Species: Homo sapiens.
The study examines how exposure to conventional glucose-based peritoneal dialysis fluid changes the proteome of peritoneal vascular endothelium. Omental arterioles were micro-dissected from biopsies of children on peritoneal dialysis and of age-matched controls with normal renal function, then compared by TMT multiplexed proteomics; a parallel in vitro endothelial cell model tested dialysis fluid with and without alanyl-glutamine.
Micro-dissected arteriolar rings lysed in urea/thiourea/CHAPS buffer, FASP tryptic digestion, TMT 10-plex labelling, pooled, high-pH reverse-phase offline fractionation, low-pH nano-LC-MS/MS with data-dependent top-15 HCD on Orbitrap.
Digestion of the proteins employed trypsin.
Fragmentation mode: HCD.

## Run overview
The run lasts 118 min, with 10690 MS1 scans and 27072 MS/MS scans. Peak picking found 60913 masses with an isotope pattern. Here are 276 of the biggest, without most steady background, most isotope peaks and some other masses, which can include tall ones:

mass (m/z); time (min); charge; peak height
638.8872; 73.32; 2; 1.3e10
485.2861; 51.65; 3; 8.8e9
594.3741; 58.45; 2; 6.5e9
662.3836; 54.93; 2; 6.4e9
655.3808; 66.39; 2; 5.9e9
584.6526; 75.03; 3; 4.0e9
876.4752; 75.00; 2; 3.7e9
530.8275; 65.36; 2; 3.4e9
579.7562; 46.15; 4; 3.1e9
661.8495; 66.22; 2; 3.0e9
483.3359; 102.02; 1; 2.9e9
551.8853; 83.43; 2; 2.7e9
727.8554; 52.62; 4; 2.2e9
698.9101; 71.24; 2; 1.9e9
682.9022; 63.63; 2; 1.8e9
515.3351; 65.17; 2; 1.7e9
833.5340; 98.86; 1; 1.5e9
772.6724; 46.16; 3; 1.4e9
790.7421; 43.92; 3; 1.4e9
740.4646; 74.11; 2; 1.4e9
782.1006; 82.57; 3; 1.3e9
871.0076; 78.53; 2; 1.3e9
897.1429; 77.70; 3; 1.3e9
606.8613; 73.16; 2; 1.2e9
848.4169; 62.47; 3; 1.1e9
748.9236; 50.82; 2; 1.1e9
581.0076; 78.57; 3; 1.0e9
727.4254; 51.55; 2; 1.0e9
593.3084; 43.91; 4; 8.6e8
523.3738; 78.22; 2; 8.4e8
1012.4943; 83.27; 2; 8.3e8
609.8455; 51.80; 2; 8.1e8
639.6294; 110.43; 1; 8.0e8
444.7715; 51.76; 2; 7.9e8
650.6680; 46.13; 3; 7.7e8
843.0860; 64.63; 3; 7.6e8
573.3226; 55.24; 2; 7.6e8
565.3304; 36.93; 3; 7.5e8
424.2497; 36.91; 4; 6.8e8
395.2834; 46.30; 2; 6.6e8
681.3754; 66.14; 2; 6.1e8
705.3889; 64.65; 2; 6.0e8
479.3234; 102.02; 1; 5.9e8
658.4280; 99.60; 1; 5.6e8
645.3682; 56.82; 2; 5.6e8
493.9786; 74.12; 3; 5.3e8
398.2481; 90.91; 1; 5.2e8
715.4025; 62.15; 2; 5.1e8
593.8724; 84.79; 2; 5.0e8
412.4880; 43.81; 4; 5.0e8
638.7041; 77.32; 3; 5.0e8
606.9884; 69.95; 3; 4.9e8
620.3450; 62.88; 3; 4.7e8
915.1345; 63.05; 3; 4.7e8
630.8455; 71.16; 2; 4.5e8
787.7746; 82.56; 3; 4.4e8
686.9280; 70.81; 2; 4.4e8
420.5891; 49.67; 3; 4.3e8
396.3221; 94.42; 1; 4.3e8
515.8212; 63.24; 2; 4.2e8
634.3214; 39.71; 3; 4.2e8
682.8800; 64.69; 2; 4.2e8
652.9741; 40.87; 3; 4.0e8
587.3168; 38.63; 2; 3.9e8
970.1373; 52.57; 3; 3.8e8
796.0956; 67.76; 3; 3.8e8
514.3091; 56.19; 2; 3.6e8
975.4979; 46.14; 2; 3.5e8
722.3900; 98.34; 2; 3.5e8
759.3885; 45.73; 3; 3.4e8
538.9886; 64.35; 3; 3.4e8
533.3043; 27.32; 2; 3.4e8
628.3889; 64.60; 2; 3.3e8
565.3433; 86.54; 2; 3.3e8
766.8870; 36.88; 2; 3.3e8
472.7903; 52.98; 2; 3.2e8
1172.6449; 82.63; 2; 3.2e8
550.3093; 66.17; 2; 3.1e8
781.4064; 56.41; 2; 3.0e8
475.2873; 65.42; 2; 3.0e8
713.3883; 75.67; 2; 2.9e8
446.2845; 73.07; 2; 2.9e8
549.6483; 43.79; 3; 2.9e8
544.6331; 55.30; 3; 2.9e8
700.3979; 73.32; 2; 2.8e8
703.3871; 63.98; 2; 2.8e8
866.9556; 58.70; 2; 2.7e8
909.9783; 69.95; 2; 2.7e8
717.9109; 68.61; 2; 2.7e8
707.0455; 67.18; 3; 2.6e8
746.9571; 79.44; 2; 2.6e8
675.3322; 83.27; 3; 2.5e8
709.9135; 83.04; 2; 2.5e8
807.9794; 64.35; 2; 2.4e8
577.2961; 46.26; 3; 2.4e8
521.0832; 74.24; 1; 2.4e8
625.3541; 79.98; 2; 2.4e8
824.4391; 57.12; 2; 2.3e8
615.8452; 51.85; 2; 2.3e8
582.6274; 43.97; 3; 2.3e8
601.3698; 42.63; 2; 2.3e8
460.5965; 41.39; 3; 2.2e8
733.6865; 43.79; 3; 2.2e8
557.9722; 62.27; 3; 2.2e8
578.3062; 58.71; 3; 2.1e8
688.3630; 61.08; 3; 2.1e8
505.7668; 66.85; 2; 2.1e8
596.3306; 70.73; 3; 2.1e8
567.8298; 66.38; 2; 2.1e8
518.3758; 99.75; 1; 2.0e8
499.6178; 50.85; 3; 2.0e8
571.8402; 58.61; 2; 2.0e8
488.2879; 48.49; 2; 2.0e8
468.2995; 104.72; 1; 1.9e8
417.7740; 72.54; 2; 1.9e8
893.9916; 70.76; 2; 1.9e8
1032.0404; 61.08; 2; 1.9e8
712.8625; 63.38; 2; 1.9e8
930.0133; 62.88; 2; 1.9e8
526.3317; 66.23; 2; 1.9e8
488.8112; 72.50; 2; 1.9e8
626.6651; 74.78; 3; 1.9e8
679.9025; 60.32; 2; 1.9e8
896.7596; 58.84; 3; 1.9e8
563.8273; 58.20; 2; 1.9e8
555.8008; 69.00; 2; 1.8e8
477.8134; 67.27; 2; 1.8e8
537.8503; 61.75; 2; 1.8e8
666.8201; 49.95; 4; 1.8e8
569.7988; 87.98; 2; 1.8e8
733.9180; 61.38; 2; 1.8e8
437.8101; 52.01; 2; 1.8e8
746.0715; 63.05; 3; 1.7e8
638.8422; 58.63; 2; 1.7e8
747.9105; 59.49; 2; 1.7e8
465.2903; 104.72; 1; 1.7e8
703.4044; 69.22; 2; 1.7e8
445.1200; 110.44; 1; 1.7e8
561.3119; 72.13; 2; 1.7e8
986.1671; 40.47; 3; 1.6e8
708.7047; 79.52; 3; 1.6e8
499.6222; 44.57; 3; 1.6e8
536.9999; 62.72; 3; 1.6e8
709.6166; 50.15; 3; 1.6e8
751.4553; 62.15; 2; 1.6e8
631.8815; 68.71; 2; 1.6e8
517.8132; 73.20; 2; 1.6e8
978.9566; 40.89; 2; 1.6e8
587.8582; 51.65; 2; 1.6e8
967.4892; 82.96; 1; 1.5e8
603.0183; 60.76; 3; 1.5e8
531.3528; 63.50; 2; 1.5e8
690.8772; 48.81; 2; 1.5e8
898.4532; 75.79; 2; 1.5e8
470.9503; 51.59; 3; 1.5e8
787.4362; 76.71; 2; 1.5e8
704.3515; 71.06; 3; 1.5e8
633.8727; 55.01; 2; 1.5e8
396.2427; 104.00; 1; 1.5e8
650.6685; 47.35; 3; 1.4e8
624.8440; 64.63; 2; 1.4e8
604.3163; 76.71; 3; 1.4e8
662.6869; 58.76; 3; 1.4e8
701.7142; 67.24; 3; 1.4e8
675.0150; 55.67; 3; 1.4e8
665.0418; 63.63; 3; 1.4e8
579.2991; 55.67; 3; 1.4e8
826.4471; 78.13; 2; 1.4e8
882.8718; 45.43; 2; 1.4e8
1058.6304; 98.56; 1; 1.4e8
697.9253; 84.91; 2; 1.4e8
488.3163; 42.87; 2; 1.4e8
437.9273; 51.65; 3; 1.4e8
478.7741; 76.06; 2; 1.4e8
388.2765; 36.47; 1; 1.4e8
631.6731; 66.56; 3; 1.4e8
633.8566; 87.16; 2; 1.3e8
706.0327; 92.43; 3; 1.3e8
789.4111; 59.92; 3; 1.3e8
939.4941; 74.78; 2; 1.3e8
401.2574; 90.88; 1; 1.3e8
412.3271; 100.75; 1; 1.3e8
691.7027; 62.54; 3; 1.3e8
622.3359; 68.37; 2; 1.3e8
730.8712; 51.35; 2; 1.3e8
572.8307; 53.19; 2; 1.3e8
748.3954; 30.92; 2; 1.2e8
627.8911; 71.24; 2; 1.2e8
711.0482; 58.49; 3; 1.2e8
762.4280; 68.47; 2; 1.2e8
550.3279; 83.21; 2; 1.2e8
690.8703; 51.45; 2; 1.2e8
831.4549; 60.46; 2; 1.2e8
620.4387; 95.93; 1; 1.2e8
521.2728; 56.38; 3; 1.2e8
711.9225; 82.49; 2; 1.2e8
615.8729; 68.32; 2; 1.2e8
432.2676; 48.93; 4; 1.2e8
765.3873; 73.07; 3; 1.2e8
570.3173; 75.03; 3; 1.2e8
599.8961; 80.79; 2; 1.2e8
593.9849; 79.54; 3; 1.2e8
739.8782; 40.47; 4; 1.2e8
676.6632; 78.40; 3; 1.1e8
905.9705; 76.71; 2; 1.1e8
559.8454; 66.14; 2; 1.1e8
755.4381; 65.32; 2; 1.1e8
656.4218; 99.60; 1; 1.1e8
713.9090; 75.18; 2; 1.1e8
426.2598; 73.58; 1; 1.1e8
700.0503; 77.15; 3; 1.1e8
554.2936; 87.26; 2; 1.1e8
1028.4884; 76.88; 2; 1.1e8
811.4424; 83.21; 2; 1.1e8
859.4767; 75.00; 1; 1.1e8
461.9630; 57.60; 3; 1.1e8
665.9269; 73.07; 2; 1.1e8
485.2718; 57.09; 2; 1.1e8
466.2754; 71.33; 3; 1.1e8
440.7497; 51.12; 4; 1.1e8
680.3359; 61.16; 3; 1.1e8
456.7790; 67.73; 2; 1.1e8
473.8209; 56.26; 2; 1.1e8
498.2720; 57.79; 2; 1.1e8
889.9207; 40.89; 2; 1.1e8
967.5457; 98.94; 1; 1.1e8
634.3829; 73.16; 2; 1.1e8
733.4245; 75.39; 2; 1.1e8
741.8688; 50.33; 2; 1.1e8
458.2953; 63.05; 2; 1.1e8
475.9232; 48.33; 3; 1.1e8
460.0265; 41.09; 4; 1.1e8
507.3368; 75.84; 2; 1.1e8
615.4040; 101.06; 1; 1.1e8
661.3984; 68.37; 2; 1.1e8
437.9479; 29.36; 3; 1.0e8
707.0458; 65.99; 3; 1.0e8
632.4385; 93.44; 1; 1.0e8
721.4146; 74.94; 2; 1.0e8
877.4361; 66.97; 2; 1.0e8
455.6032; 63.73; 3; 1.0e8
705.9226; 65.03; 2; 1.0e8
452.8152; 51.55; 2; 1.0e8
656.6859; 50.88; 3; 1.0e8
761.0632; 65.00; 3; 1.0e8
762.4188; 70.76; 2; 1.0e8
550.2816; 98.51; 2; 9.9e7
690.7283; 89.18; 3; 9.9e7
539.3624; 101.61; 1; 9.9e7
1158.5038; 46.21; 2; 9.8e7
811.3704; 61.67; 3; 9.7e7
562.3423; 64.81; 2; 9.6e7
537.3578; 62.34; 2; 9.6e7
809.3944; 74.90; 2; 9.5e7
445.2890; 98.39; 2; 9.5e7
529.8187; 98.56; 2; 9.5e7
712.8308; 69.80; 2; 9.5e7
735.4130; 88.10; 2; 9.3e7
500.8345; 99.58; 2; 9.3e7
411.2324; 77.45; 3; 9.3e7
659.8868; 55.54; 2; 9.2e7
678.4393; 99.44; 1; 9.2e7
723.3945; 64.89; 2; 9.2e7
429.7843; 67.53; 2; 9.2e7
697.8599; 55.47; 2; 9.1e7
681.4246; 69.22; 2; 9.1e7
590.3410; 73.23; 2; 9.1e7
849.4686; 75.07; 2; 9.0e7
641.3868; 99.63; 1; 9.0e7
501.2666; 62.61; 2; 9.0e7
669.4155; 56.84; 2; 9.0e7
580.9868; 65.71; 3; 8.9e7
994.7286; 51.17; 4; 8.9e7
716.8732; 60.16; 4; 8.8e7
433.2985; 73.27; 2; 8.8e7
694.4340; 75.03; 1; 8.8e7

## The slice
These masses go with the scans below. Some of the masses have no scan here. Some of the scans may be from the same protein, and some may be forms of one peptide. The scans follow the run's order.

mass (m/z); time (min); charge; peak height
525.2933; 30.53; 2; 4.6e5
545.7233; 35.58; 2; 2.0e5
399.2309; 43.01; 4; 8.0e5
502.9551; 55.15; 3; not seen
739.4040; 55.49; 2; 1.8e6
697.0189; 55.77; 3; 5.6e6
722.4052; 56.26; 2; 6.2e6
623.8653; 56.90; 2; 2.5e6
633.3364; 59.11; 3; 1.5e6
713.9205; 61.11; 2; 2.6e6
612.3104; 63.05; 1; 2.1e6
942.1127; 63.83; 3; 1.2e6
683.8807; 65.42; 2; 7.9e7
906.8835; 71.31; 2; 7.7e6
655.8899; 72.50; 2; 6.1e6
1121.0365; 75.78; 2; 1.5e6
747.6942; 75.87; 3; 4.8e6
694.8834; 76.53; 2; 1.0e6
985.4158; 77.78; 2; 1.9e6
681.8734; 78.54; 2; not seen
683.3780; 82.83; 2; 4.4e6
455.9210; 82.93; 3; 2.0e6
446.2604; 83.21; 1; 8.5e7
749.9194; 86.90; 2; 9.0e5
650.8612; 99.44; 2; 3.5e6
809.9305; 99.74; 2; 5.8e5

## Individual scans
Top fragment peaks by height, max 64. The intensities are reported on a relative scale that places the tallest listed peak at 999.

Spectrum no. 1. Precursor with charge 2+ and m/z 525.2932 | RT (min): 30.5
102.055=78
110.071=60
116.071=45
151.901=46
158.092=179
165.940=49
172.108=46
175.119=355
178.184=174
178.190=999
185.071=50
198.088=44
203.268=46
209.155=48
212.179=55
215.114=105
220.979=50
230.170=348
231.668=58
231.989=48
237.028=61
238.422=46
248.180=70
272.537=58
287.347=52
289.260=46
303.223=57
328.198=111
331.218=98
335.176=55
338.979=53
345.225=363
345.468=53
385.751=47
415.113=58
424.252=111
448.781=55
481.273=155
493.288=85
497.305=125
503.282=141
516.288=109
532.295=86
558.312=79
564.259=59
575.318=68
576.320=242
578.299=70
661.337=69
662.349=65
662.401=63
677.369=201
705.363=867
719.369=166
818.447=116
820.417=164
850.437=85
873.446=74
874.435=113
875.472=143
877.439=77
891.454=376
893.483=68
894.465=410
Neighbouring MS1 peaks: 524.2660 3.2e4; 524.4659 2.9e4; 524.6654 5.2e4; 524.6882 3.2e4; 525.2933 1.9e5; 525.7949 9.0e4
Peak assignments:
175.119	y1
345.225	y3
575.318	y5
662.349	y6
719.369	y7
331.218	b1
576.320	b4
705.363	b5
818.447	b6
875.472	b7
158.092	y1-NH3
215.114	y2-NH3
328.198	y3-NH3
558.312	b4-H2O
303.223	a1
677.369	a5
516.288	parent-H2O++
102.055	Imm-E
230.170	whole tag
First choice: [TMT6plex]-TGSTEIGR [firm, 99%]
Protein: Aldehyde dehydrogenase, mitochondrial (ALDH2, P05091)

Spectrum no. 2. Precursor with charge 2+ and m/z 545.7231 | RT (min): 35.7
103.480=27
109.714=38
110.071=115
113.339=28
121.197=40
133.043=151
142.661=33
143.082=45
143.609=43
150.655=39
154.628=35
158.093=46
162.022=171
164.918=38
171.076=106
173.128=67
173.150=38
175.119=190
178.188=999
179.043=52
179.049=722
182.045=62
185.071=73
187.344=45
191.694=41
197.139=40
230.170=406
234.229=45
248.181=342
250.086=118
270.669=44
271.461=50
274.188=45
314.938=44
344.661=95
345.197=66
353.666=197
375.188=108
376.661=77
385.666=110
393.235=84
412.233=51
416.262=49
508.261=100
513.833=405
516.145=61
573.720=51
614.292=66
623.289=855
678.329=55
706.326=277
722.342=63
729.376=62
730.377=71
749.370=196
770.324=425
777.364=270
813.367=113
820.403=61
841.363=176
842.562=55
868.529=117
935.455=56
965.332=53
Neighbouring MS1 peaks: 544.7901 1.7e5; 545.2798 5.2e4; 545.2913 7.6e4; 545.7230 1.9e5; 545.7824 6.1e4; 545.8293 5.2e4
Peak assignments:
179.049	y1
250.086	y2
393.235	b1
508.261	b2
623.289	b3
770.324	b4
841.363	b5
706.326	b4-CH4SO
777.364	b5-CH4SO
813.367	a5
133.043	Imm-C(cam)
230.170	whole tag
First choice: [TMT6plex]-YDDM[Oxidation]AAC[Carbamidomethyl] [firm, 99%]
Protein: 14-3-3 protein zeta/delta (YWHAZ, P63104)

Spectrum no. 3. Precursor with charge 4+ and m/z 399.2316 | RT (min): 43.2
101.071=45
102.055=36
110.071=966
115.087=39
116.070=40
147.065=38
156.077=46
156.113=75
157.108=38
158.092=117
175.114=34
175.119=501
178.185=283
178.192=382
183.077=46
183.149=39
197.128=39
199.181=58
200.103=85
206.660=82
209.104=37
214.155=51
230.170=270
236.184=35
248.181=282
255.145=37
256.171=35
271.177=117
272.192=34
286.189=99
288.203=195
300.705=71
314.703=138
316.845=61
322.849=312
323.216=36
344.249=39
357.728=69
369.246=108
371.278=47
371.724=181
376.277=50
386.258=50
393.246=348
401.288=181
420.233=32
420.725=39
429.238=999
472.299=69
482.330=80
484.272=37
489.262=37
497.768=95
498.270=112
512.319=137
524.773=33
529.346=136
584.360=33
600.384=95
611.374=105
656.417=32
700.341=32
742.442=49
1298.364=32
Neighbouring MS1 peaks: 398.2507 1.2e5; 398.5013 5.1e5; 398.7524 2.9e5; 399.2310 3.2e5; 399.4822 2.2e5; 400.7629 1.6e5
Peak assignments:
175.119	y1
288.203	y2
401.288	y3
529.346	y4
600.384	y5
314.703	b3++
742.442	b4
371.724	b4++
429.238	b5++
497.768	b6++
157.108	y1-H2O
158.092	y1-NH3
271.177	y2-NH3
512.319	y4-NH3
482.330	b2-NH3
611.374	b3-NH3
420.233	b5-H2O++
420.725	b5-NH3++
524.773	b7-NH3++
200.103	int AQ
209.104	int HA
101.071	Imm-Q
102.055	Imm-E
110.071	Imm-H
230.170	whole tag
498.270	b6++ M+1
First choice: [TMT6plex]-RLENN[Deamidated]HAQLLR [firm, 99%]
Protein: Caveolae-associated protein 2 (CAVIN2, O95810)

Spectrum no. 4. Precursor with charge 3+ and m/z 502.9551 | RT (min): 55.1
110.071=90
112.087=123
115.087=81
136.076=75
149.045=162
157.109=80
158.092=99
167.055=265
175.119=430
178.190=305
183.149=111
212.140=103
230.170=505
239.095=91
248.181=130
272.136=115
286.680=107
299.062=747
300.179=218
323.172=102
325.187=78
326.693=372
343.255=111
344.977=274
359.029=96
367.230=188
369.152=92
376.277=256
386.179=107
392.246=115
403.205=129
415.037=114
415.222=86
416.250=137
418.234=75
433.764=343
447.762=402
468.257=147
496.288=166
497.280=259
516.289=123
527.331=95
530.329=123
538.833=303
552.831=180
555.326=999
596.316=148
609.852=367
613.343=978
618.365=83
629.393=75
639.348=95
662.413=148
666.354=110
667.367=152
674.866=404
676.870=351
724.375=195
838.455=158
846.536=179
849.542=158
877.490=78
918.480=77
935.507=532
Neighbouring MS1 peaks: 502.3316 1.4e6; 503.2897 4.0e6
Peak assignments:
175.119	y1
403.205	y3
516.289	y4
613.343	y5
838.455	y7
935.507	y8
468.257	y8++
416.250	b1
286.680	b2++
447.762	b5++
496.288	b6++
552.831	b7++
609.852	b8++
157.109	y1-H2O
158.092	y1-NH3
272.136	y2-NH3
386.179	y3-NH3
596.316	y5-NH3
724.375	y6-NH3
918.480	y8-NH3
555.326	b2-NH3
326.693	b3-NH3++
877.490	b5-NH3
497.280	parent-NH3+++
323.172	int PPQ
325.187	int PIN
112.087	Imm-R-NH3
230.170	whole tag
First choice: [TMT6plex]-WRPPQPINNR [firm, 99%]
Protein: Carbonic anhydrase 3 (CA3, P07451)

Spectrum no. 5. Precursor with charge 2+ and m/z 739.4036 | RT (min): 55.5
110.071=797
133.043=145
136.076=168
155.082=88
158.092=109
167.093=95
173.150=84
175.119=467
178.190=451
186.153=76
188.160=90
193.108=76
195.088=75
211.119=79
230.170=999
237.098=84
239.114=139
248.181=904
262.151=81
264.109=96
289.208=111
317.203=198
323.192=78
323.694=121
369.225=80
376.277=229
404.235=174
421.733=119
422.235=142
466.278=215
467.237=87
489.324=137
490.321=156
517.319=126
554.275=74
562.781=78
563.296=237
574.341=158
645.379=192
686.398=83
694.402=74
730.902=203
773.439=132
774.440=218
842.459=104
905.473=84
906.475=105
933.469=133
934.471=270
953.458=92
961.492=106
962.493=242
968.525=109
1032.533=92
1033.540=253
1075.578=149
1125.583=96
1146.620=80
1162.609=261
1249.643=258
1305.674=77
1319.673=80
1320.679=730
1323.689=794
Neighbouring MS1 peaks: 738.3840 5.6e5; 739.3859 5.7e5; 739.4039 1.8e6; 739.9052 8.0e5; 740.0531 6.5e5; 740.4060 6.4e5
Peak assignments:
175.119	y1
262.151	y2
961.492	y9
317.203	b1
404.235	b2
517.319	b3
574.341	b4
645.379	b5
773.439	b6
933.469	b7
1032.533	b8
158.092	y1-NH3
289.208	a1
489.324	a3
905.473	a7
133.043	Imm-C(cam)
230.170	whole tag
First choice: [TMT6plex]-SSLGAQC[Carbamidomethyl]VIASR [firm, 99%]
Protein: 2,4-dienoyl-CoA reductase [(3E)-enoyl-CoA-producing], mitochondrial (DECR1, Q16698)

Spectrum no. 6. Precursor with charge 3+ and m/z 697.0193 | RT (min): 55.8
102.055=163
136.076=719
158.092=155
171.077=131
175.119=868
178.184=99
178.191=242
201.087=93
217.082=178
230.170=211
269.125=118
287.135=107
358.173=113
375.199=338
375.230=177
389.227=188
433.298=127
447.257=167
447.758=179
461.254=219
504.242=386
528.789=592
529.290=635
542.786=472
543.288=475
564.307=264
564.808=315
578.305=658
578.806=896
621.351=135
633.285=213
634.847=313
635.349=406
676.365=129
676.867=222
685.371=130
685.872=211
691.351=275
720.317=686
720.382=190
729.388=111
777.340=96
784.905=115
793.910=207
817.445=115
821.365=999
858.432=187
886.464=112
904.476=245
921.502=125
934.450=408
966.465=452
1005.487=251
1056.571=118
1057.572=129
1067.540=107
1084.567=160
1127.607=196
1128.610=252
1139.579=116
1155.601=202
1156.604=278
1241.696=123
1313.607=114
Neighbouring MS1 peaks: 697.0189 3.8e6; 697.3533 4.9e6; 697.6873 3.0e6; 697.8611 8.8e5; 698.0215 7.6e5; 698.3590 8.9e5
Peak assignments:
175.119	y1
375.199	y3
504.242	y4
633.285	y5
720.317	y6
821.365	y7
934.450	y8
1005.487	y9
389.227	b4++
921.502	b6
461.254	b6++
1084.567	b7
542.786	b7++
1155.601	b8
578.305	b8++
634.847	b9++
685.371	b10++
158.092	y1-NH3
287.135	y2-NH3
358.173	y3-NH3
817.445	b5-NH3
904.476	b6-NH3
1067.540	b7-NH3
676.365	b10-H2O++
1056.571	a7
1127.607	a8
691.351	parent-NH3+++
201.087	int EA
217.082	int SE
102.055	Imm-E
136.076	Imm-Y
230.170	whole tag
543.288	b7++ M+1
578.806	b8++ M+1
635.349	b9++ M+1
685.872	b10++ M+1
1057.572	a7 M+1
1128.610	a8 M+1
1156.604	b8 M+1
First choice: [TMT6plex]-VRYEGSYALTSEEAER [firm, 99%]
Protein: Caveolae-associated protein 2 (CAVIN2, O95810)

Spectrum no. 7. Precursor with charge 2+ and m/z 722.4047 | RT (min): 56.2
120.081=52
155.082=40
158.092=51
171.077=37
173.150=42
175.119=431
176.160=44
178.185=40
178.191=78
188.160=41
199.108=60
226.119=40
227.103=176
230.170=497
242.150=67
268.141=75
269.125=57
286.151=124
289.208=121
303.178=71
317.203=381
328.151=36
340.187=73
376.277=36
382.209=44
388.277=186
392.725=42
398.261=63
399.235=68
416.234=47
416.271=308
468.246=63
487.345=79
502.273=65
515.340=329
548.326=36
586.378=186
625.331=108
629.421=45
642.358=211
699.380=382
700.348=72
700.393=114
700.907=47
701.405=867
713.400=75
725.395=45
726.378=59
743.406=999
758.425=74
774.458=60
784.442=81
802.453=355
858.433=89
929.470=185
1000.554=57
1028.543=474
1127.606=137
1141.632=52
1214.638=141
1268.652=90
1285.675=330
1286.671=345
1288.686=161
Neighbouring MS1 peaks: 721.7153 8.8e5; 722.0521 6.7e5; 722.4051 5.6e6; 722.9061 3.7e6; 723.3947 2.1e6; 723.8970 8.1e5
Peak assignments:
175.119	y1
303.178	y2
642.358	y5
743.406	y6
858.433	y7
929.470	y8
1127.606	y10
317.203	b1
416.271	b2
515.340	b3
586.378	b4
701.405	b5
802.453	b6
1028.543	b8
1141.632	b9
158.092	y1-NH3
286.151	y2-NH3
399.235	y3-NH3
625.331	y5-NH3
725.395	y6-H2O
726.378	y6-NH3
398.261	b2-H2O
784.442	b6-H2O
289.208	a1
388.277	a2
487.345	a3
774.458	a6
1000.554	a8
713.400	parent-H2O++
199.108	int TP
227.103	int PE
242.150	int LQ
328.151	int TPE
340.187	int PEL
468.246	int PELQ
230.170	whole tag
First choice: [TMT6plex]-SVVADTPELQR [firm, 99%]
Protein: LIM and SH3 domain protein 1 (LASP1, Q14847)

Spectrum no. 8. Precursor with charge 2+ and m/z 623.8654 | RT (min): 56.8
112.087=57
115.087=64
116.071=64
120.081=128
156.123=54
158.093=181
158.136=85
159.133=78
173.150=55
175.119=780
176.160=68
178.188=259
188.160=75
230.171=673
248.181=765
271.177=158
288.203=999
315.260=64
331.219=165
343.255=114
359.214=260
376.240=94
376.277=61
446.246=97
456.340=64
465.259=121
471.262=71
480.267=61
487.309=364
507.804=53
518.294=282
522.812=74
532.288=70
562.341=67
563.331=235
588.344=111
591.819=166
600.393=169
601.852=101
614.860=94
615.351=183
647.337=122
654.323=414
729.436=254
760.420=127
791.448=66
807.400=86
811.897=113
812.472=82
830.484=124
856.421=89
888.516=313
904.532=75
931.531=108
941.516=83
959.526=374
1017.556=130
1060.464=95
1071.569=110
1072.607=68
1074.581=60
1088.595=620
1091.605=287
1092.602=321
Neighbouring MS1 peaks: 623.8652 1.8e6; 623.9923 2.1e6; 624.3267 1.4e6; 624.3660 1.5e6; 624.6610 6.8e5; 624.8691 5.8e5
Peak assignments:
175.119	y1
288.203	y2
518.294	y4
647.337	y5
760.420	y6
487.309	b2
600.393	b3
729.436	b4
830.484	b5
959.526	b6
480.267	b6++
1072.607	b7
158.093	y1-NH3
271.177	y2-NH3
812.472	b5-H2O
941.516	b6-H2O
471.262	b6-H2O++
931.531	a6
614.860	parent-H2O++
615.351	parent-NH3++
112.087	Imm-R-NH3
230.171	whole tag
First choice: EK[TMT6plex]IETELR [firm, 99%]
Protein: 14-3-3 protein zeta/delta (YWHAZ, P63104)

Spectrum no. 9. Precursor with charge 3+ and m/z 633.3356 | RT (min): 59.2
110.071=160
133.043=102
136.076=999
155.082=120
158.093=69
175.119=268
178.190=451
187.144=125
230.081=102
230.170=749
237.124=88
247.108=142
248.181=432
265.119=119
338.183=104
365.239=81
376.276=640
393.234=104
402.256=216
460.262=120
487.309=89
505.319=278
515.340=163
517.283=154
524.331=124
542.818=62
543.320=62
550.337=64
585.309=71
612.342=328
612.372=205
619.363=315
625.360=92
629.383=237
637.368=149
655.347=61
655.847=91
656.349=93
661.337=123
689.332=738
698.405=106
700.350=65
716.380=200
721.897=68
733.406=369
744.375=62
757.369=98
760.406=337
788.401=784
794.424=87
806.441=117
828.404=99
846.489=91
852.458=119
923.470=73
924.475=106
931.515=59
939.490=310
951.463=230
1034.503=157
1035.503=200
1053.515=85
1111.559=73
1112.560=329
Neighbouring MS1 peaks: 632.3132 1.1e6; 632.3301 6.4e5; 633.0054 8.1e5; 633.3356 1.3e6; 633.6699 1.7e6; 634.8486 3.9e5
Peak assignments:
376.276	y1
505.319	y2
619.363	y3
733.406	y4
846.489	y5
460.262	b2
517.283	b3
689.332	b5
788.401	b6
951.463	b7
487.309	y2-H2O
716.380	y4-NH3
1034.503	b8-H2O
661.337	a5
760.406	a6
923.470	a7
136.076	Imm-Y
230.170	whole tag
1035.503	b8-H2O M+1
First choice: [TMT6plex]-TEGDGVYTLNNEK[TMT6plex] [firm, 99%]
Protein: Haptoglobin (HP, P00738)

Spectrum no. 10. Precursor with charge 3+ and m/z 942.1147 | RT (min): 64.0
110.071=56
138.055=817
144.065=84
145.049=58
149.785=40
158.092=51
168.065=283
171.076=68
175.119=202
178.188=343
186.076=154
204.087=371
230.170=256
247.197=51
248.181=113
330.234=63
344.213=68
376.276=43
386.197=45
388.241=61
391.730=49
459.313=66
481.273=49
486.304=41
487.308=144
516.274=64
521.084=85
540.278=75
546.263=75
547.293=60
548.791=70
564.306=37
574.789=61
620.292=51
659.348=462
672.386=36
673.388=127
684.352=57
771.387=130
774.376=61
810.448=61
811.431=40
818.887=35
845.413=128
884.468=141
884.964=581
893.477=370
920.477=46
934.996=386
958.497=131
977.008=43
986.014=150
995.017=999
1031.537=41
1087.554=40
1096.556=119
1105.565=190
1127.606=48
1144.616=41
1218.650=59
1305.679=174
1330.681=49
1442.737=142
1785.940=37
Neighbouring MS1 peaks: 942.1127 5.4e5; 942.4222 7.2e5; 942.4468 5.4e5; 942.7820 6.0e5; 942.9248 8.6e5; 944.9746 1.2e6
Peak assignments:
175.119	y1
546.263	y4
659.348	y5
774.376	y6
845.413	y7
958.497	y8
1105.565	y9
1218.650	y10
1305.679	y11
1442.737	y12
344.213	b1
481.273	b2
1127.606	b8
564.306	b8++
158.092	y1-NH3
1087.554	y9-H2O
810.448	b5-H2O
811.431	b5-NH3
138.055	HexNAc fragment oxonium
144.065	HexNAc fragment oxonium
168.065	HexNAc-2H2O oxonium
186.076	HexNAc-H2O oxonium
204.087	HexNAc oxonium
893.477	Y0++
995.017	Y1++
1096.556	Y2++
1785.940	Y0
110.071	Imm-H
230.170	whole tag
First choice: [TMT6plex]-NHSIFLADINQER carrying about 1038 Da of N-glycan of unsettled composition [good, 90%]
Protein: Palmitoyl-protein thioesterase 1 (PPT1, P50897)

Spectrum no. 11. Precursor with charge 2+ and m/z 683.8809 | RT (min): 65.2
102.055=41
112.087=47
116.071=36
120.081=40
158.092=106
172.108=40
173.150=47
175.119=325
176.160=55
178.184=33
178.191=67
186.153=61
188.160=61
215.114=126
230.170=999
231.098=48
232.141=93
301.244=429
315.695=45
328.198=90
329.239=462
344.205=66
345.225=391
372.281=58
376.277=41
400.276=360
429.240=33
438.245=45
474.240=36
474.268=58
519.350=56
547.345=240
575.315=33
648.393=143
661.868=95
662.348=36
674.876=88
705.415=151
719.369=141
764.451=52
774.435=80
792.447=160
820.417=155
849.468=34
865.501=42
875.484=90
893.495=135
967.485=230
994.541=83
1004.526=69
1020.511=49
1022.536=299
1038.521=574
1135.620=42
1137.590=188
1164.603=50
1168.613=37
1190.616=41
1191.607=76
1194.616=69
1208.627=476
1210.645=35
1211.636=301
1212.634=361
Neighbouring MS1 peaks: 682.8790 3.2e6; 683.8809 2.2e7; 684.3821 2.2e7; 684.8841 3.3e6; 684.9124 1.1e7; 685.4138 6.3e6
Against scan 1, this peptide measures about 317.18 Da heavier. Shared peaks include that scan's y1, y3, y5, y6 and y7. Moved by the same mass: scan 1's b1 to 648.393 (b4 here), b4 to 893.495 (b7 here), b5 to 1022.536 (b8 here), b6 to 1135.620 (b9 here).
Peak assignments:
175.119	y1
232.141	y2
345.225	y3
474.268	y4
575.315	y5
662.348	y6
719.369	y7
820.417	y8
967.485	y9
1038.521	y10
329.239	b1
400.276	b2
547.345	b3
648.393	b4
705.415	b5
792.447	b6
893.495	b7
1022.536	b8
1135.620	b9
158.092	y1-NH3
215.114	y2-NH3
328.198	y3-NH3
1020.511	y10-H2O
774.435	b6-H2O
875.484	b7-H2O
1004.526	b8-H2O
301.244	a1
372.281	a2
519.350	a3
764.451	a6
865.501	a7
994.541	a8
674.876	parent-H2O++
231.098	int TE
102.055	Imm-E
112.087	Imm-R-NH3
120.081	Imm-F
230.170	whole tag
First choice: [TMT6plex]-VAFTGSTEIGR [firm, 99%]
Protein: Aldehyde dehydrogenase, mitochondrial (ALDH2, P05091)

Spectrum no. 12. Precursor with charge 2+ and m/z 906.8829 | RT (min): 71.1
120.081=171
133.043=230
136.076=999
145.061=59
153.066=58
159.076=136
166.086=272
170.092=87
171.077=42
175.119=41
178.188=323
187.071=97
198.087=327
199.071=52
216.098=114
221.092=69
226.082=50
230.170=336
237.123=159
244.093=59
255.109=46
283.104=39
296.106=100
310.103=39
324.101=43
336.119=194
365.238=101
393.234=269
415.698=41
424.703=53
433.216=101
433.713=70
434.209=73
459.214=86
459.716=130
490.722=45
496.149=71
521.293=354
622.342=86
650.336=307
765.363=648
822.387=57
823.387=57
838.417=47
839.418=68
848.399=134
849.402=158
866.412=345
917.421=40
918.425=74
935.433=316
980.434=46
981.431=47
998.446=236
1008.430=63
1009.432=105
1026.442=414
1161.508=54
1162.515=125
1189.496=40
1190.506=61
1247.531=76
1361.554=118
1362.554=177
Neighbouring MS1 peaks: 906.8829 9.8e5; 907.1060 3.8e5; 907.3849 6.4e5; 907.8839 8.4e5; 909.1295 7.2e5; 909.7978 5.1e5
Peak assignments:
166.086	y1
237.123	y2
393.234	b1
521.293	b2
650.336	b3
765.363	b4
866.412	b5
1026.442	b6
1189.496	b7
1361.554	b9
848.399	b5-H2O
1008.430	b6-H2O
365.238	a1
622.342	a3
838.417	a5
998.446	a6
1161.508	a7
145.061	int GS
159.076	int SA
187.071	int DA
198.087	int AGS-H2O
216.098	int AGS
221.092	int YG
244.093	int GDA
296.106	int C[Carbamidomethyl]Y-CO
324.101	int C[Carbamidomethyl]Y
336.119	int YGD
496.149	int C[Carbamidomethyl]YGD
120.081	Imm-F
133.043	Imm-C(cam)
136.076	Imm-Y
230.170	whole tag
1362.554	b9 M+1
First choice: [TMT6plex]-YQEDTC[Carbamidomethyl]YGDAGSAF [firm, 99%]
Protein: Haptoglobin (HP, P00738) (or a close relative)

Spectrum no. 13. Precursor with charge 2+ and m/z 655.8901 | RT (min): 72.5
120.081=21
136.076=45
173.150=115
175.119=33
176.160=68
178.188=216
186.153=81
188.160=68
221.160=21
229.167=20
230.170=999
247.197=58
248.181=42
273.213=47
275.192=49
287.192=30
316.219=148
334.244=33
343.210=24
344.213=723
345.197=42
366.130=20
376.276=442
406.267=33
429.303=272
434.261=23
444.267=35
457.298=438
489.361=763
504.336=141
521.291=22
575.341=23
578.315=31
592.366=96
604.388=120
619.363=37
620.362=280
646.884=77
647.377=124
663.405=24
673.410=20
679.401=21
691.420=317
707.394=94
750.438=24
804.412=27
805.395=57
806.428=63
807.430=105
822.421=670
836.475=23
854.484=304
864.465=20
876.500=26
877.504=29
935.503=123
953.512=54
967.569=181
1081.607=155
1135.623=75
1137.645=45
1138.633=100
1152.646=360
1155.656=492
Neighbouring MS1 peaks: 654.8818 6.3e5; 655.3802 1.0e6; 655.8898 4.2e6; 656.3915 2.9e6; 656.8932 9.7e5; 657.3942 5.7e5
Peak assignments:
376.276	y1
489.361	y2
604.388	y3
691.420	y4
854.484	y5
967.569	y6
344.213	b1
457.298	b2
620.362	b3
707.394	b4
822.421	b5
935.503	b6
673.410	y4-H2O
836.475	y5-H2O
804.412	b5-H2O
805.395	b5-NH3
316.219	a1
429.303	a2
592.366	a3
679.401	a4
646.884	parent-H2O++
647.377	parent-NH3++
366.130	int YSD
136.076	Imm-Y
230.170	whole tag
First choice: [TMT6plex]-NLYSDLK[TMT6plex] [firm, 99%]
Protein: All-trans-retinol 13,14-reductase (RETSAT, Q6NUM9)
Likely also present: [TMT6plex]-GFSGLDGAK[TMT6plex], charge 2, m/z 655.38; its peaks: b2 434.261, y3 504.336, b3 521.291, b4 578.315, y4 619.363, b6 806.428, y7 876.500

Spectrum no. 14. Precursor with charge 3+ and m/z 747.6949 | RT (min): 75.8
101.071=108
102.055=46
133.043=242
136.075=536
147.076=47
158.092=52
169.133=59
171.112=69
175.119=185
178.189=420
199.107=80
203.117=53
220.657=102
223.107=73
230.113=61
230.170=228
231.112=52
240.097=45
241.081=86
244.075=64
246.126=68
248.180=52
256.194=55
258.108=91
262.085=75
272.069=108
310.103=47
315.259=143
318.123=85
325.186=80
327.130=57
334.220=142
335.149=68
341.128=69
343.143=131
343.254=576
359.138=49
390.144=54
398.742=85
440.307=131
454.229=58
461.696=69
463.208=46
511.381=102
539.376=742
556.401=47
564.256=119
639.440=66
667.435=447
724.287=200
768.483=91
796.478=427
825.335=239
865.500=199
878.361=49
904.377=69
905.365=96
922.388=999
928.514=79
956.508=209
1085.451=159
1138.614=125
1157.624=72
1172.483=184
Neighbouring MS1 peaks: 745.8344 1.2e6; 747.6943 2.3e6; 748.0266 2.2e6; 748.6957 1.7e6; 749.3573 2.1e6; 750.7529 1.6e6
Peak assignments:
175.119	y1
335.149	y2
463.208	y3
564.256	y4
724.287	y5
825.335	y6
922.388	y7
461.696	y7++
1085.451	y8
1172.483	y9
343.254	b1
440.307	b2
539.376	b3
667.435	b4
796.478	b5
956.508	b6
158.092	y1-NH3
318.123	y2-NH3
904.377	y7-H2O
905.365	y7-NH3
1138.614	b8-H2O
315.259	a1
511.381	a3
639.440	a4
768.483	a5
928.514	a6
171.112	int PT-CO
199.107	int PT
230.113	int TQ
240.097	int QE-H2O
244.075	int TC[Carbamidomethyl]-H2O
258.108	int QE
262.085	int TC[Carbamidomethyl]
325.186	int PVQ
341.128	int PTC[Carbamidomethyl]-H2O
359.138	int PTC[Carbamidomethyl]
390.144	int C[Carbamidomethyl]TQ
454.229	int PVQE
101.071	Imm-Q
102.055	Imm-E
133.043	Imm-C(cam)
136.075	Imm-Y
230.170	whole tag
First choice: [TMT6plex]-LPVQEC[Carbamidomethyl]LSYPTC[Carbamidomethyl]TQC[Carbamidomethyl]R [firm, 99%]
Protein: Plexin-B2 (PLXNB2, O15031)

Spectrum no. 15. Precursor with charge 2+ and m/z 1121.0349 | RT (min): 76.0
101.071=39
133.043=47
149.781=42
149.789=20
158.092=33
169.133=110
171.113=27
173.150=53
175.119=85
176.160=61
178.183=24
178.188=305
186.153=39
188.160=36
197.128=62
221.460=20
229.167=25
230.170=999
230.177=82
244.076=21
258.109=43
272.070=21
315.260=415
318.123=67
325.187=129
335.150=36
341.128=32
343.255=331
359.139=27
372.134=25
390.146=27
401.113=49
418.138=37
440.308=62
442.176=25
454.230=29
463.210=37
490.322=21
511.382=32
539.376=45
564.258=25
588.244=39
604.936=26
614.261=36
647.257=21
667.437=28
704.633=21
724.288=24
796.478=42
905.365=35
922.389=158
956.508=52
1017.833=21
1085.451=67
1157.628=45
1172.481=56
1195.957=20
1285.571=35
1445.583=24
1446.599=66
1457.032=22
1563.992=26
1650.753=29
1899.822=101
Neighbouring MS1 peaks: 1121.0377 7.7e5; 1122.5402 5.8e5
Same neutral mass as scan 14, in a different charge state and at about the same time. Shared peaks include scan 14's y1, y2, y3, y4, y5, y7, y8 and y9.
Peak assignments:
175.119	y1
335.150	y2
463.210	y3
564.258	y4
724.288	y5
922.389	y7
1085.451	y8
1172.481	y9
1285.571	y10
343.255	b1
440.308	b2
539.376	b3
667.437	b4
796.478	b5
956.508	b6
158.092	y1-NH3
318.123	y2-NH3
905.365	y7-NH3
315.260	a1
511.382	a3
325.187	int PVQ
341.128	int PTC[Carbamidomethyl]-H2O
359.139	int PTC[Carbamidomethyl]
372.134	int C[Carbamidomethyl]TQ-H2O
390.146	int C[Carbamidomethyl]TQ
418.138	int QEC[Carbamidomethyl]
454.230	int PVQE
588.244	int PTC[Carbamidomethyl]TQ
614.261	int PVQEC[Carbamidomethyl]
101.071	Imm-Q
133.043	Imm-C(cam)
230.170	whole tag
First choice: [TMT6plex]-LPVQEC[Carbamidomethyl]LSYPTC[Carbamidomethyl]TQC[Carbamidomethyl]R [firm, 99%]
Protein: Plexin-B2 (PLXNB2, O15031)

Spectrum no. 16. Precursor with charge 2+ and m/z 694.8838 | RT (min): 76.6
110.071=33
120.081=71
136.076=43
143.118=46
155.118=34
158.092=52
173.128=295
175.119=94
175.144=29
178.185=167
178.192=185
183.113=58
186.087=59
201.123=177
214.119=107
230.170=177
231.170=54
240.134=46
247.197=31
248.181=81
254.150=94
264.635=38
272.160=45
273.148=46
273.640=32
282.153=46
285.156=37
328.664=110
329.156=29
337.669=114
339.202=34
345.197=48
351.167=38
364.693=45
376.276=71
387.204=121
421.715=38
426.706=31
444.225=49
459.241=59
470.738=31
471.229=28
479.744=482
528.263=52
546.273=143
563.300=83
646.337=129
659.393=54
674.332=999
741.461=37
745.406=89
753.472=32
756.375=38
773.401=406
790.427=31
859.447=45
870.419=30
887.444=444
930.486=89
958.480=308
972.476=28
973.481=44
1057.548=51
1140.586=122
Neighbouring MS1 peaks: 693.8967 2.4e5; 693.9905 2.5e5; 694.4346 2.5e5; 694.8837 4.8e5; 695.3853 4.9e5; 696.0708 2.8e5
Peak assignments:
231.170	y2
345.197	b1
459.241	b2
546.273	b3
674.332	b4
773.401	b5
887.444	b6
958.480	b7
1057.548	b8
528.263	b3-H2O
756.375	b5-NH3
870.419	b6-NH3
1140.586	b9-H2O
646.337	a4
745.406	a5
859.447	a6
930.486	a7
158.092	int NA-CO
173.128	int VT-CO
183.113	int VT-H2O
186.087	int NA
201.123	int VT
214.119	int VN
254.150	int AVT-H2O
272.160	int AVT
285.156	int VNA
230.170	whole tag
First choice: [TMT6plex]-DNSQVNAVTVL [firm, 99%]
Protein: Caveolae-associated protein 2 (CAVIN2, O95810)

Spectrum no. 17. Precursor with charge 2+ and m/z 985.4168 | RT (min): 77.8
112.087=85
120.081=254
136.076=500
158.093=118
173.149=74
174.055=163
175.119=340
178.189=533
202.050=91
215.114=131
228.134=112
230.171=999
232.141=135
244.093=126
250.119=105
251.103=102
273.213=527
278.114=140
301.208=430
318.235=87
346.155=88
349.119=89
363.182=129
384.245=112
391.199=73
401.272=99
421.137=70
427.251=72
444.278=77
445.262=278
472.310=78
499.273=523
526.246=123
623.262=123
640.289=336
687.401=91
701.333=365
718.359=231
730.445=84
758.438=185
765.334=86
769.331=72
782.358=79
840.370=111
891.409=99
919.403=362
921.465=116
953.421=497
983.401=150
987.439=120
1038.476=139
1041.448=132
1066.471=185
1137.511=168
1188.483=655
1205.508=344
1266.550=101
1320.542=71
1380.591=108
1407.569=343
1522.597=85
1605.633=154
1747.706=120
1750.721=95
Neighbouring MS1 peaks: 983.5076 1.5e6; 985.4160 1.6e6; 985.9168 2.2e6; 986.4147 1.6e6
Peak assignments:
175.119	y1
232.141	y2
363.182	y3
526.246	y4
640.289	y5
769.331	y6
840.370	y7
987.439	y8
1205.508	y9
1320.542	y10
1407.569	y11
1522.597	y12
301.208	b1
765.334	b5
983.401	b6
158.093	y1-NH3
215.114	y2-NH3
346.155	y3-NH3
623.262	y5-NH3
1188.483	y9-NH3
1605.633	y13-CH4SO
384.245	b2-CH4SO
499.273	b3-CH4SO
701.333	b5-CH4SO
919.403	b6-CH4SO
1066.471	b7-CH4SO
1137.511	b8-CH4SO
1266.550	b9-CH4SO
1380.591	b10-CH4SO
273.213	a1
953.421	parent-CH4SO++
244.093	int EN
250.119	int NY-CO
278.114	int NY
421.137	int SDW[Dioxidation]
112.087	Imm-R-NH3
120.081	Imm-F
136.076	Imm-Y
230.171	whole tag
First choice: [TMT6plex]-AM[Oxidation]DSDW[Dioxidation]FAENYMGR [good, 90%]
Protein: Trifunctional enzyme subunit beta, mitochondrial (HADHB, P55084)

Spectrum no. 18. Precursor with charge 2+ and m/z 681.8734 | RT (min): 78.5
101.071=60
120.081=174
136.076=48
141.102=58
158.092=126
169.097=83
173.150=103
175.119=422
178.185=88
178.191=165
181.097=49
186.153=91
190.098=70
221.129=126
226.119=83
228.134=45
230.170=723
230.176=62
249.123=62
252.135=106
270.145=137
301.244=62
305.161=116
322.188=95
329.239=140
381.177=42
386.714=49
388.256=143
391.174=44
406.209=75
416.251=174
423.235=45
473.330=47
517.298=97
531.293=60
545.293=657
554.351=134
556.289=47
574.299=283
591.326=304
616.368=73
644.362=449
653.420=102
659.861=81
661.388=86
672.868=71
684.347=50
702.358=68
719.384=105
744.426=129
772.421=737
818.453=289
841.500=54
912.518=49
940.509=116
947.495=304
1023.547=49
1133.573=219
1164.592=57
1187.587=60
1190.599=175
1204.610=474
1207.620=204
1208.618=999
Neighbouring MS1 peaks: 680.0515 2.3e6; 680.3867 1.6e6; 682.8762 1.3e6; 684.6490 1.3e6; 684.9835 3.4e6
Peak assignments:
175.119	y1
322.188	y2
423.235	y3
591.326	y5
719.384	y6
818.453	y7
947.495	y8
416.251	b1
545.293	b2
644.362	b3
772.421	b4
940.509	b6
158.092	y1-NH3
305.161	y2-NH3
406.209	y3-NH3
574.299	y5-NH3
702.358	y6-NH3
1023.547	b7-H2O
388.256	a1
517.298	a2
616.368	a3
744.426	a4
912.518	a6
672.868	parent-H2O++
141.102	int PA-CO
169.097	int PA
221.129	int TF-CO
226.119	int QP
228.134	int VQ
249.123	int TF
252.135	int PAT-H2O
270.145	int PAT
101.071	Imm-Q
120.081	Imm-F
230.170	whole tag
First choice: [TMT6plex]-WEVQPATFR [firm, 99%]
Protein: Biglycan (BGN, P21810)

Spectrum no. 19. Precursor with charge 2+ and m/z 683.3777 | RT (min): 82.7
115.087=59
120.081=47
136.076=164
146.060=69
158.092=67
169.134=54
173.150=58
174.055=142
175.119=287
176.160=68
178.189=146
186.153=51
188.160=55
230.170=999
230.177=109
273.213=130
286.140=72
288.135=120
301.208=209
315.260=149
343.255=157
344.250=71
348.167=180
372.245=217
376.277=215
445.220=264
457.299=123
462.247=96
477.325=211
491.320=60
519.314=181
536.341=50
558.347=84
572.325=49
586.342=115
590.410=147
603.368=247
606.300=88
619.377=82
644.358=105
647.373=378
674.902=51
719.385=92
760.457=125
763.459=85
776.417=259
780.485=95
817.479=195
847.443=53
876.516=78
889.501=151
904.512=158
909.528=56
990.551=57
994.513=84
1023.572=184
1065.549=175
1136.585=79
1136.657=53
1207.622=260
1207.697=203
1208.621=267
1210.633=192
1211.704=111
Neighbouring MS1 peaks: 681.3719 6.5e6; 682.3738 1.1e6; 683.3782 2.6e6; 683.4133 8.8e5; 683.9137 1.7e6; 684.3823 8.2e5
Peak assignments:
175.119	y1
462.247	y3
606.300	y5
719.385	y6
847.443	y7
994.513	y8
1065.549	y9
301.208	b1
372.245	b2
519.314	b3
647.373	b4
760.457	b5
817.479	b6
904.512	b7
158.092	y1-NH3
348.167	y2-NH3
445.220	y3-NH3
273.213	a1
344.250	a2
491.320	a3
619.377	a4
876.516	a7
120.081	Imm-F
230.170	whole tag
First choice: [TMT6plex]-AAFQLGSPW[Trp->Kynurenin]R [good, 90%]
Protein: Aldehyde dehydrogenase, mitochondrial (ALDH2, P05091)

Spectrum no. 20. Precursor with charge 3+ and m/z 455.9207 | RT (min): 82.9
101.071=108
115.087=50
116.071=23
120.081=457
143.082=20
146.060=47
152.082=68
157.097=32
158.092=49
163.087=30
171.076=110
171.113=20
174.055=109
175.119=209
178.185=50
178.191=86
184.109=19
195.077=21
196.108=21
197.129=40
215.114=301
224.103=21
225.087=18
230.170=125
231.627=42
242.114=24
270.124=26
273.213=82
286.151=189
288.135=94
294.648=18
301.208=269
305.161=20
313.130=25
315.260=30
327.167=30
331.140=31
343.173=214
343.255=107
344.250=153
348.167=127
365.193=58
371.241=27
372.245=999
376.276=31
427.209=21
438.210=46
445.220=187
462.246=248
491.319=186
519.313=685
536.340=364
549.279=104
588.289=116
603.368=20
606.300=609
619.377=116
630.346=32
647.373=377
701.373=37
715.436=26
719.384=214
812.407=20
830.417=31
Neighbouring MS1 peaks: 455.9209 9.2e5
Same neutral mass as scan 19, at another charge and at about the same time. Shared peaks include that scan's b1, b2, b3, b4, y1, y3, y5 and y6.
Peak assignments:
175.119	y1
365.193	y2
462.246	y3
231.627	y3++
549.279	y4
606.300	y5
719.384	y6
301.208	b1
372.245	b2
519.313	b3
647.373	b4
158.092	y1-NH3
348.167	y2-NH3
445.220	y3-NH3
588.289	y5-H2O
294.648	y5-H2O++
701.373	y6-H2O
830.417	y7-NH3
630.346	b4-NH3
273.213	a1
344.250	a2
491.319	a3
619.377	a4
171.113	int LG
224.103	int GSP-H2O
242.114	int GSP
288.135	int PW[Trp->Kynurenin]
101.071	Imm-Q
120.081	Imm-F
230.170	whole tag
First choice: [TMT6plex]-AAFQLGSPW[Trp->Kynurenin]R [good, 90%]
Protein: Aldehyde dehydrogenase, mitochondrial (ALDH2, P05091)

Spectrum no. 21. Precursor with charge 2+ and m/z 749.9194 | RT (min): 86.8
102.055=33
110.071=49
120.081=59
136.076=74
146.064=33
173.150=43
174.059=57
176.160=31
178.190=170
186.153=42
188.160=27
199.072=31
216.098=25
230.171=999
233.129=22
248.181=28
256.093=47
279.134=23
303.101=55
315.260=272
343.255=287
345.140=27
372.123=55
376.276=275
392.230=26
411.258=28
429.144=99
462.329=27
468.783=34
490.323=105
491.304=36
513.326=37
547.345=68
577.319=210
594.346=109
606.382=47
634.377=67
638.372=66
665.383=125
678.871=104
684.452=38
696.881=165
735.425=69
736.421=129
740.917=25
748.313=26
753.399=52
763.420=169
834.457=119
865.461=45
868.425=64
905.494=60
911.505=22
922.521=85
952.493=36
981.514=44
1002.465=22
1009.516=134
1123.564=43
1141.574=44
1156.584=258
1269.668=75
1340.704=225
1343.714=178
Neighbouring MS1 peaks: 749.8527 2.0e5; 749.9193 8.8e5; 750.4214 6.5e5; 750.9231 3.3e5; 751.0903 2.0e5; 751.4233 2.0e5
Peak assignments:
376.276	y1
594.346	y2
665.383	y3
736.421	y4
865.461	y5
952.493	y6
1009.516	y7
1156.584	y8
343.255	b1
490.323	b2
547.345	b3
634.377	b4
763.420	b5
834.457	b6
905.494	b7
1123.564	b8
577.319	y2-NH3
315.260	a1
462.329	a2
606.382	a4
735.425	a5
740.917	parent-H2O++
345.140	int GSEA
102.055	Imm-E
120.081	Imm-F
230.171	whole tag
First choice: [TMT6plex]-IFGSEAAW[Dioxidation]K[TMT6plex] [good, 90%]
Protein: Very long-chain specific acyl-CoA dehydrogenase, mitochondrial (ACADVL, P49748)

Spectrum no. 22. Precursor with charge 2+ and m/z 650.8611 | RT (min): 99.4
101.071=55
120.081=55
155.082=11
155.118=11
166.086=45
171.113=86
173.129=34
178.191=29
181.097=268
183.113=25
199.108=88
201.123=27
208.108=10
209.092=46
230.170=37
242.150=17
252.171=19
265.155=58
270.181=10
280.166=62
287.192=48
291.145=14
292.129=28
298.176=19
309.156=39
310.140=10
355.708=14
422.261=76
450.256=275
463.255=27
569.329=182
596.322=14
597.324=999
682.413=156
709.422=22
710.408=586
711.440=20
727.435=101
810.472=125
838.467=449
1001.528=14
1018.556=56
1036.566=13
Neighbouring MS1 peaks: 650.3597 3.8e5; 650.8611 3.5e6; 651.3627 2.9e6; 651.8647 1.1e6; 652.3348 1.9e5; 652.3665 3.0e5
Peak assignments:
166.086	y1
265.155	y2
463.255	y4
287.192	b1
450.256	b2
597.324	b3
710.408	b4
838.467	b5
1036.566	b7
1018.556	b7-H2O
422.261	a2
569.329	a3
682.413	a4
810.472	a5
171.113	int PT-CO
173.129	int TV-CO
181.097	int PT-H2O
183.113	int TV-H2O
199.108	int PT
201.123	int TV
242.150	int IQ
280.166	int PTV-H2O
298.176	int PTV
101.071	Imm-Q
120.081	Imm-F
230.170	whole tag
First choice: [TMT6plex]-GYFIQPTVF [firm, 99%]
Protein: Aldehyde dehydrogenase, mitochondrial (ALDH2, P05091)

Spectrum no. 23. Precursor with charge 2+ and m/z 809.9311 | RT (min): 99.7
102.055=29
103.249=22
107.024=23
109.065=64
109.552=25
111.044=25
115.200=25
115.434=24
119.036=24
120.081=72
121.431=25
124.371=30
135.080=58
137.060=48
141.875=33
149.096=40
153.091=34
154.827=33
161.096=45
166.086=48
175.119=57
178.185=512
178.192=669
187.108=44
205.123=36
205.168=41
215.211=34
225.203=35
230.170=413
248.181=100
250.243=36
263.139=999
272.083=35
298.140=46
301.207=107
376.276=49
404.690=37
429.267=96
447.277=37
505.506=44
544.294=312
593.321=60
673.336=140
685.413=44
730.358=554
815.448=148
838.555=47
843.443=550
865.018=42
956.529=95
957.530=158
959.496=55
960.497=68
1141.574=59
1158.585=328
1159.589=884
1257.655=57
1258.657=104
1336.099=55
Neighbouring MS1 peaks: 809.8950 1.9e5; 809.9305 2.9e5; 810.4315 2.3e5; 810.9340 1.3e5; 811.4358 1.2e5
Peak assignments:
166.086	y1
263.139	y2
301.207	b1
429.267	b2
544.294	b3
673.336	b4
730.358	b5
843.443	b6
956.529	b7
1158.585	b9
1257.655	b10
815.448	a6
102.055	Imm-E
120.081	Imm-F
230.170	whole tag
First choice: [TMT6plex]-AQDEGLLSDVVPF [firm, 99%]
Protein: Trifunctional enzyme subunit beta, mitochondrial (HADHB, P55084)

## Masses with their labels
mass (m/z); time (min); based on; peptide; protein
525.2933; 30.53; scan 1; [TMT6plex]-TGSTEIGR; ALDH2
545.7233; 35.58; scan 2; [TMT6plex]-YDDM[Oxidation]AAC[Carbamidomethyl]; YWHAZ
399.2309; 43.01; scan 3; [TMT6plex]-RLENN[Deamidated]HAQLLR; CAVIN2
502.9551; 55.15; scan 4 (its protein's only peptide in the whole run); [TMT6plex]-WRPPQPINNR; CA3 (rests on one peptide)
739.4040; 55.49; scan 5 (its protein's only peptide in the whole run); [TMT6plex]-SSLGAQC[Carbamidomethyl]VIASR; DECR1 (rests on one peptide)
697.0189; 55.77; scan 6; [TMT6plex]-VRYEGSYALTSEEAER; CAVIN2
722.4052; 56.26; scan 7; [TMT6plex]-SVVADTPELQR; LASP1
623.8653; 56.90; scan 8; EK[TMT6plex]IETELR; YWHAZ
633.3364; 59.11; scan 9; [TMT6plex]-TEGDGVYTLNNEK[TMT6plex]; HP
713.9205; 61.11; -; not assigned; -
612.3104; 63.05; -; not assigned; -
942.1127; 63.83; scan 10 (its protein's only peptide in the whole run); [TMT6plex]-NHSIFLADINQER, glycosylated (about 1038 Da of glycan, composition uncertain); PPT1 (rests on one peptide)
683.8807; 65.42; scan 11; [TMT6plex]-VAFTGSTEIGR; ALDH2
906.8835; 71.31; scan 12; [TMT6plex]-YQEDTC[Carbamidomethyl]YGDAGSAF; HP (or a close relative)
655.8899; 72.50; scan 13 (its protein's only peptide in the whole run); [TMT6plex]-NLYSDLK[TMT6plex]; RETSAT (rests on one peptide)
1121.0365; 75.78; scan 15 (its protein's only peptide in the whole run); [TMT6plex]-LPVQEC[Carbamidomethyl]LSYPTC[Carbamidomethyl]TQC[Carbamidomethyl]R; PLXNB2 (rests on one peptide)
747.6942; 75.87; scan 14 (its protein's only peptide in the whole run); [TMT6plex]-LPVQEC[Carbamidomethyl]LSYPTC[Carbamidomethyl]TQC[Carbamidomethyl]R; PLXNB2 (rests on one peptide)
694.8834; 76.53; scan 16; [TMT6plex]-DNSQVNAVTVL; CAVIN2
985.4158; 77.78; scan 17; [TMT6plex]-AM[Oxidation]DSDW[Dioxidation]FAENYMGR; HADHB
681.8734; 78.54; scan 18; [TMT6plex]-WEVQPATFR; BGN
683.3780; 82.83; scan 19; [TMT6plex]-AAFQLGSPW[Trp->Kynurenin]R; ALDH2
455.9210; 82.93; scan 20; [TMT6plex]-AAFQLGSPW[Trp->Kynurenin]R; ALDH2
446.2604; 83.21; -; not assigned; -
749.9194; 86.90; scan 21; [TMT6plex]-IFGSEAAW[Dioxidation]K[TMT6plex]; ACADVL
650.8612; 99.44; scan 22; [TMT6plex]-GYFIQPTVF; ALDH2
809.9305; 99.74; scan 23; [TMT6plex]-AQDEGLLSDVVPF; HADHB

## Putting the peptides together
- Scans 1, 11, 19, 20 and 22: 4 peptides of Aldehyde dehydrogenase, mitochondrial (ALDH2, P05091). These scans cover residues 85-94, 258-268 and 395-403 of its 517 residues.
- Scans 2 and 8: 2 peptides of 14-3-3 protein zeta/delta (YWHAZ, P63104). These scans cover residues 19-25 and 84-91 of its 245 residues.
- Scans 3, 6 and 16: 3 peptides of Caveolae-associated protein 2 (CAVIN2, O95810). These scans cover residues 49-59, 141-151 and 393-408 of its 425 residues.
- Scans 9 and 12: 2 peptides of Haptoglobin (HP, P00738). These scans cover residues 119-131 and 346-359 of its 406 residues. 1 of the peptides could also come from a close relative.
- Scans 17 and 23: 2 peptides of Trifunctional enzyme subunit beta, mitochondrial (HADHB, P55084). These scans cover residues 255-267 and 392-405 of its 474 residues.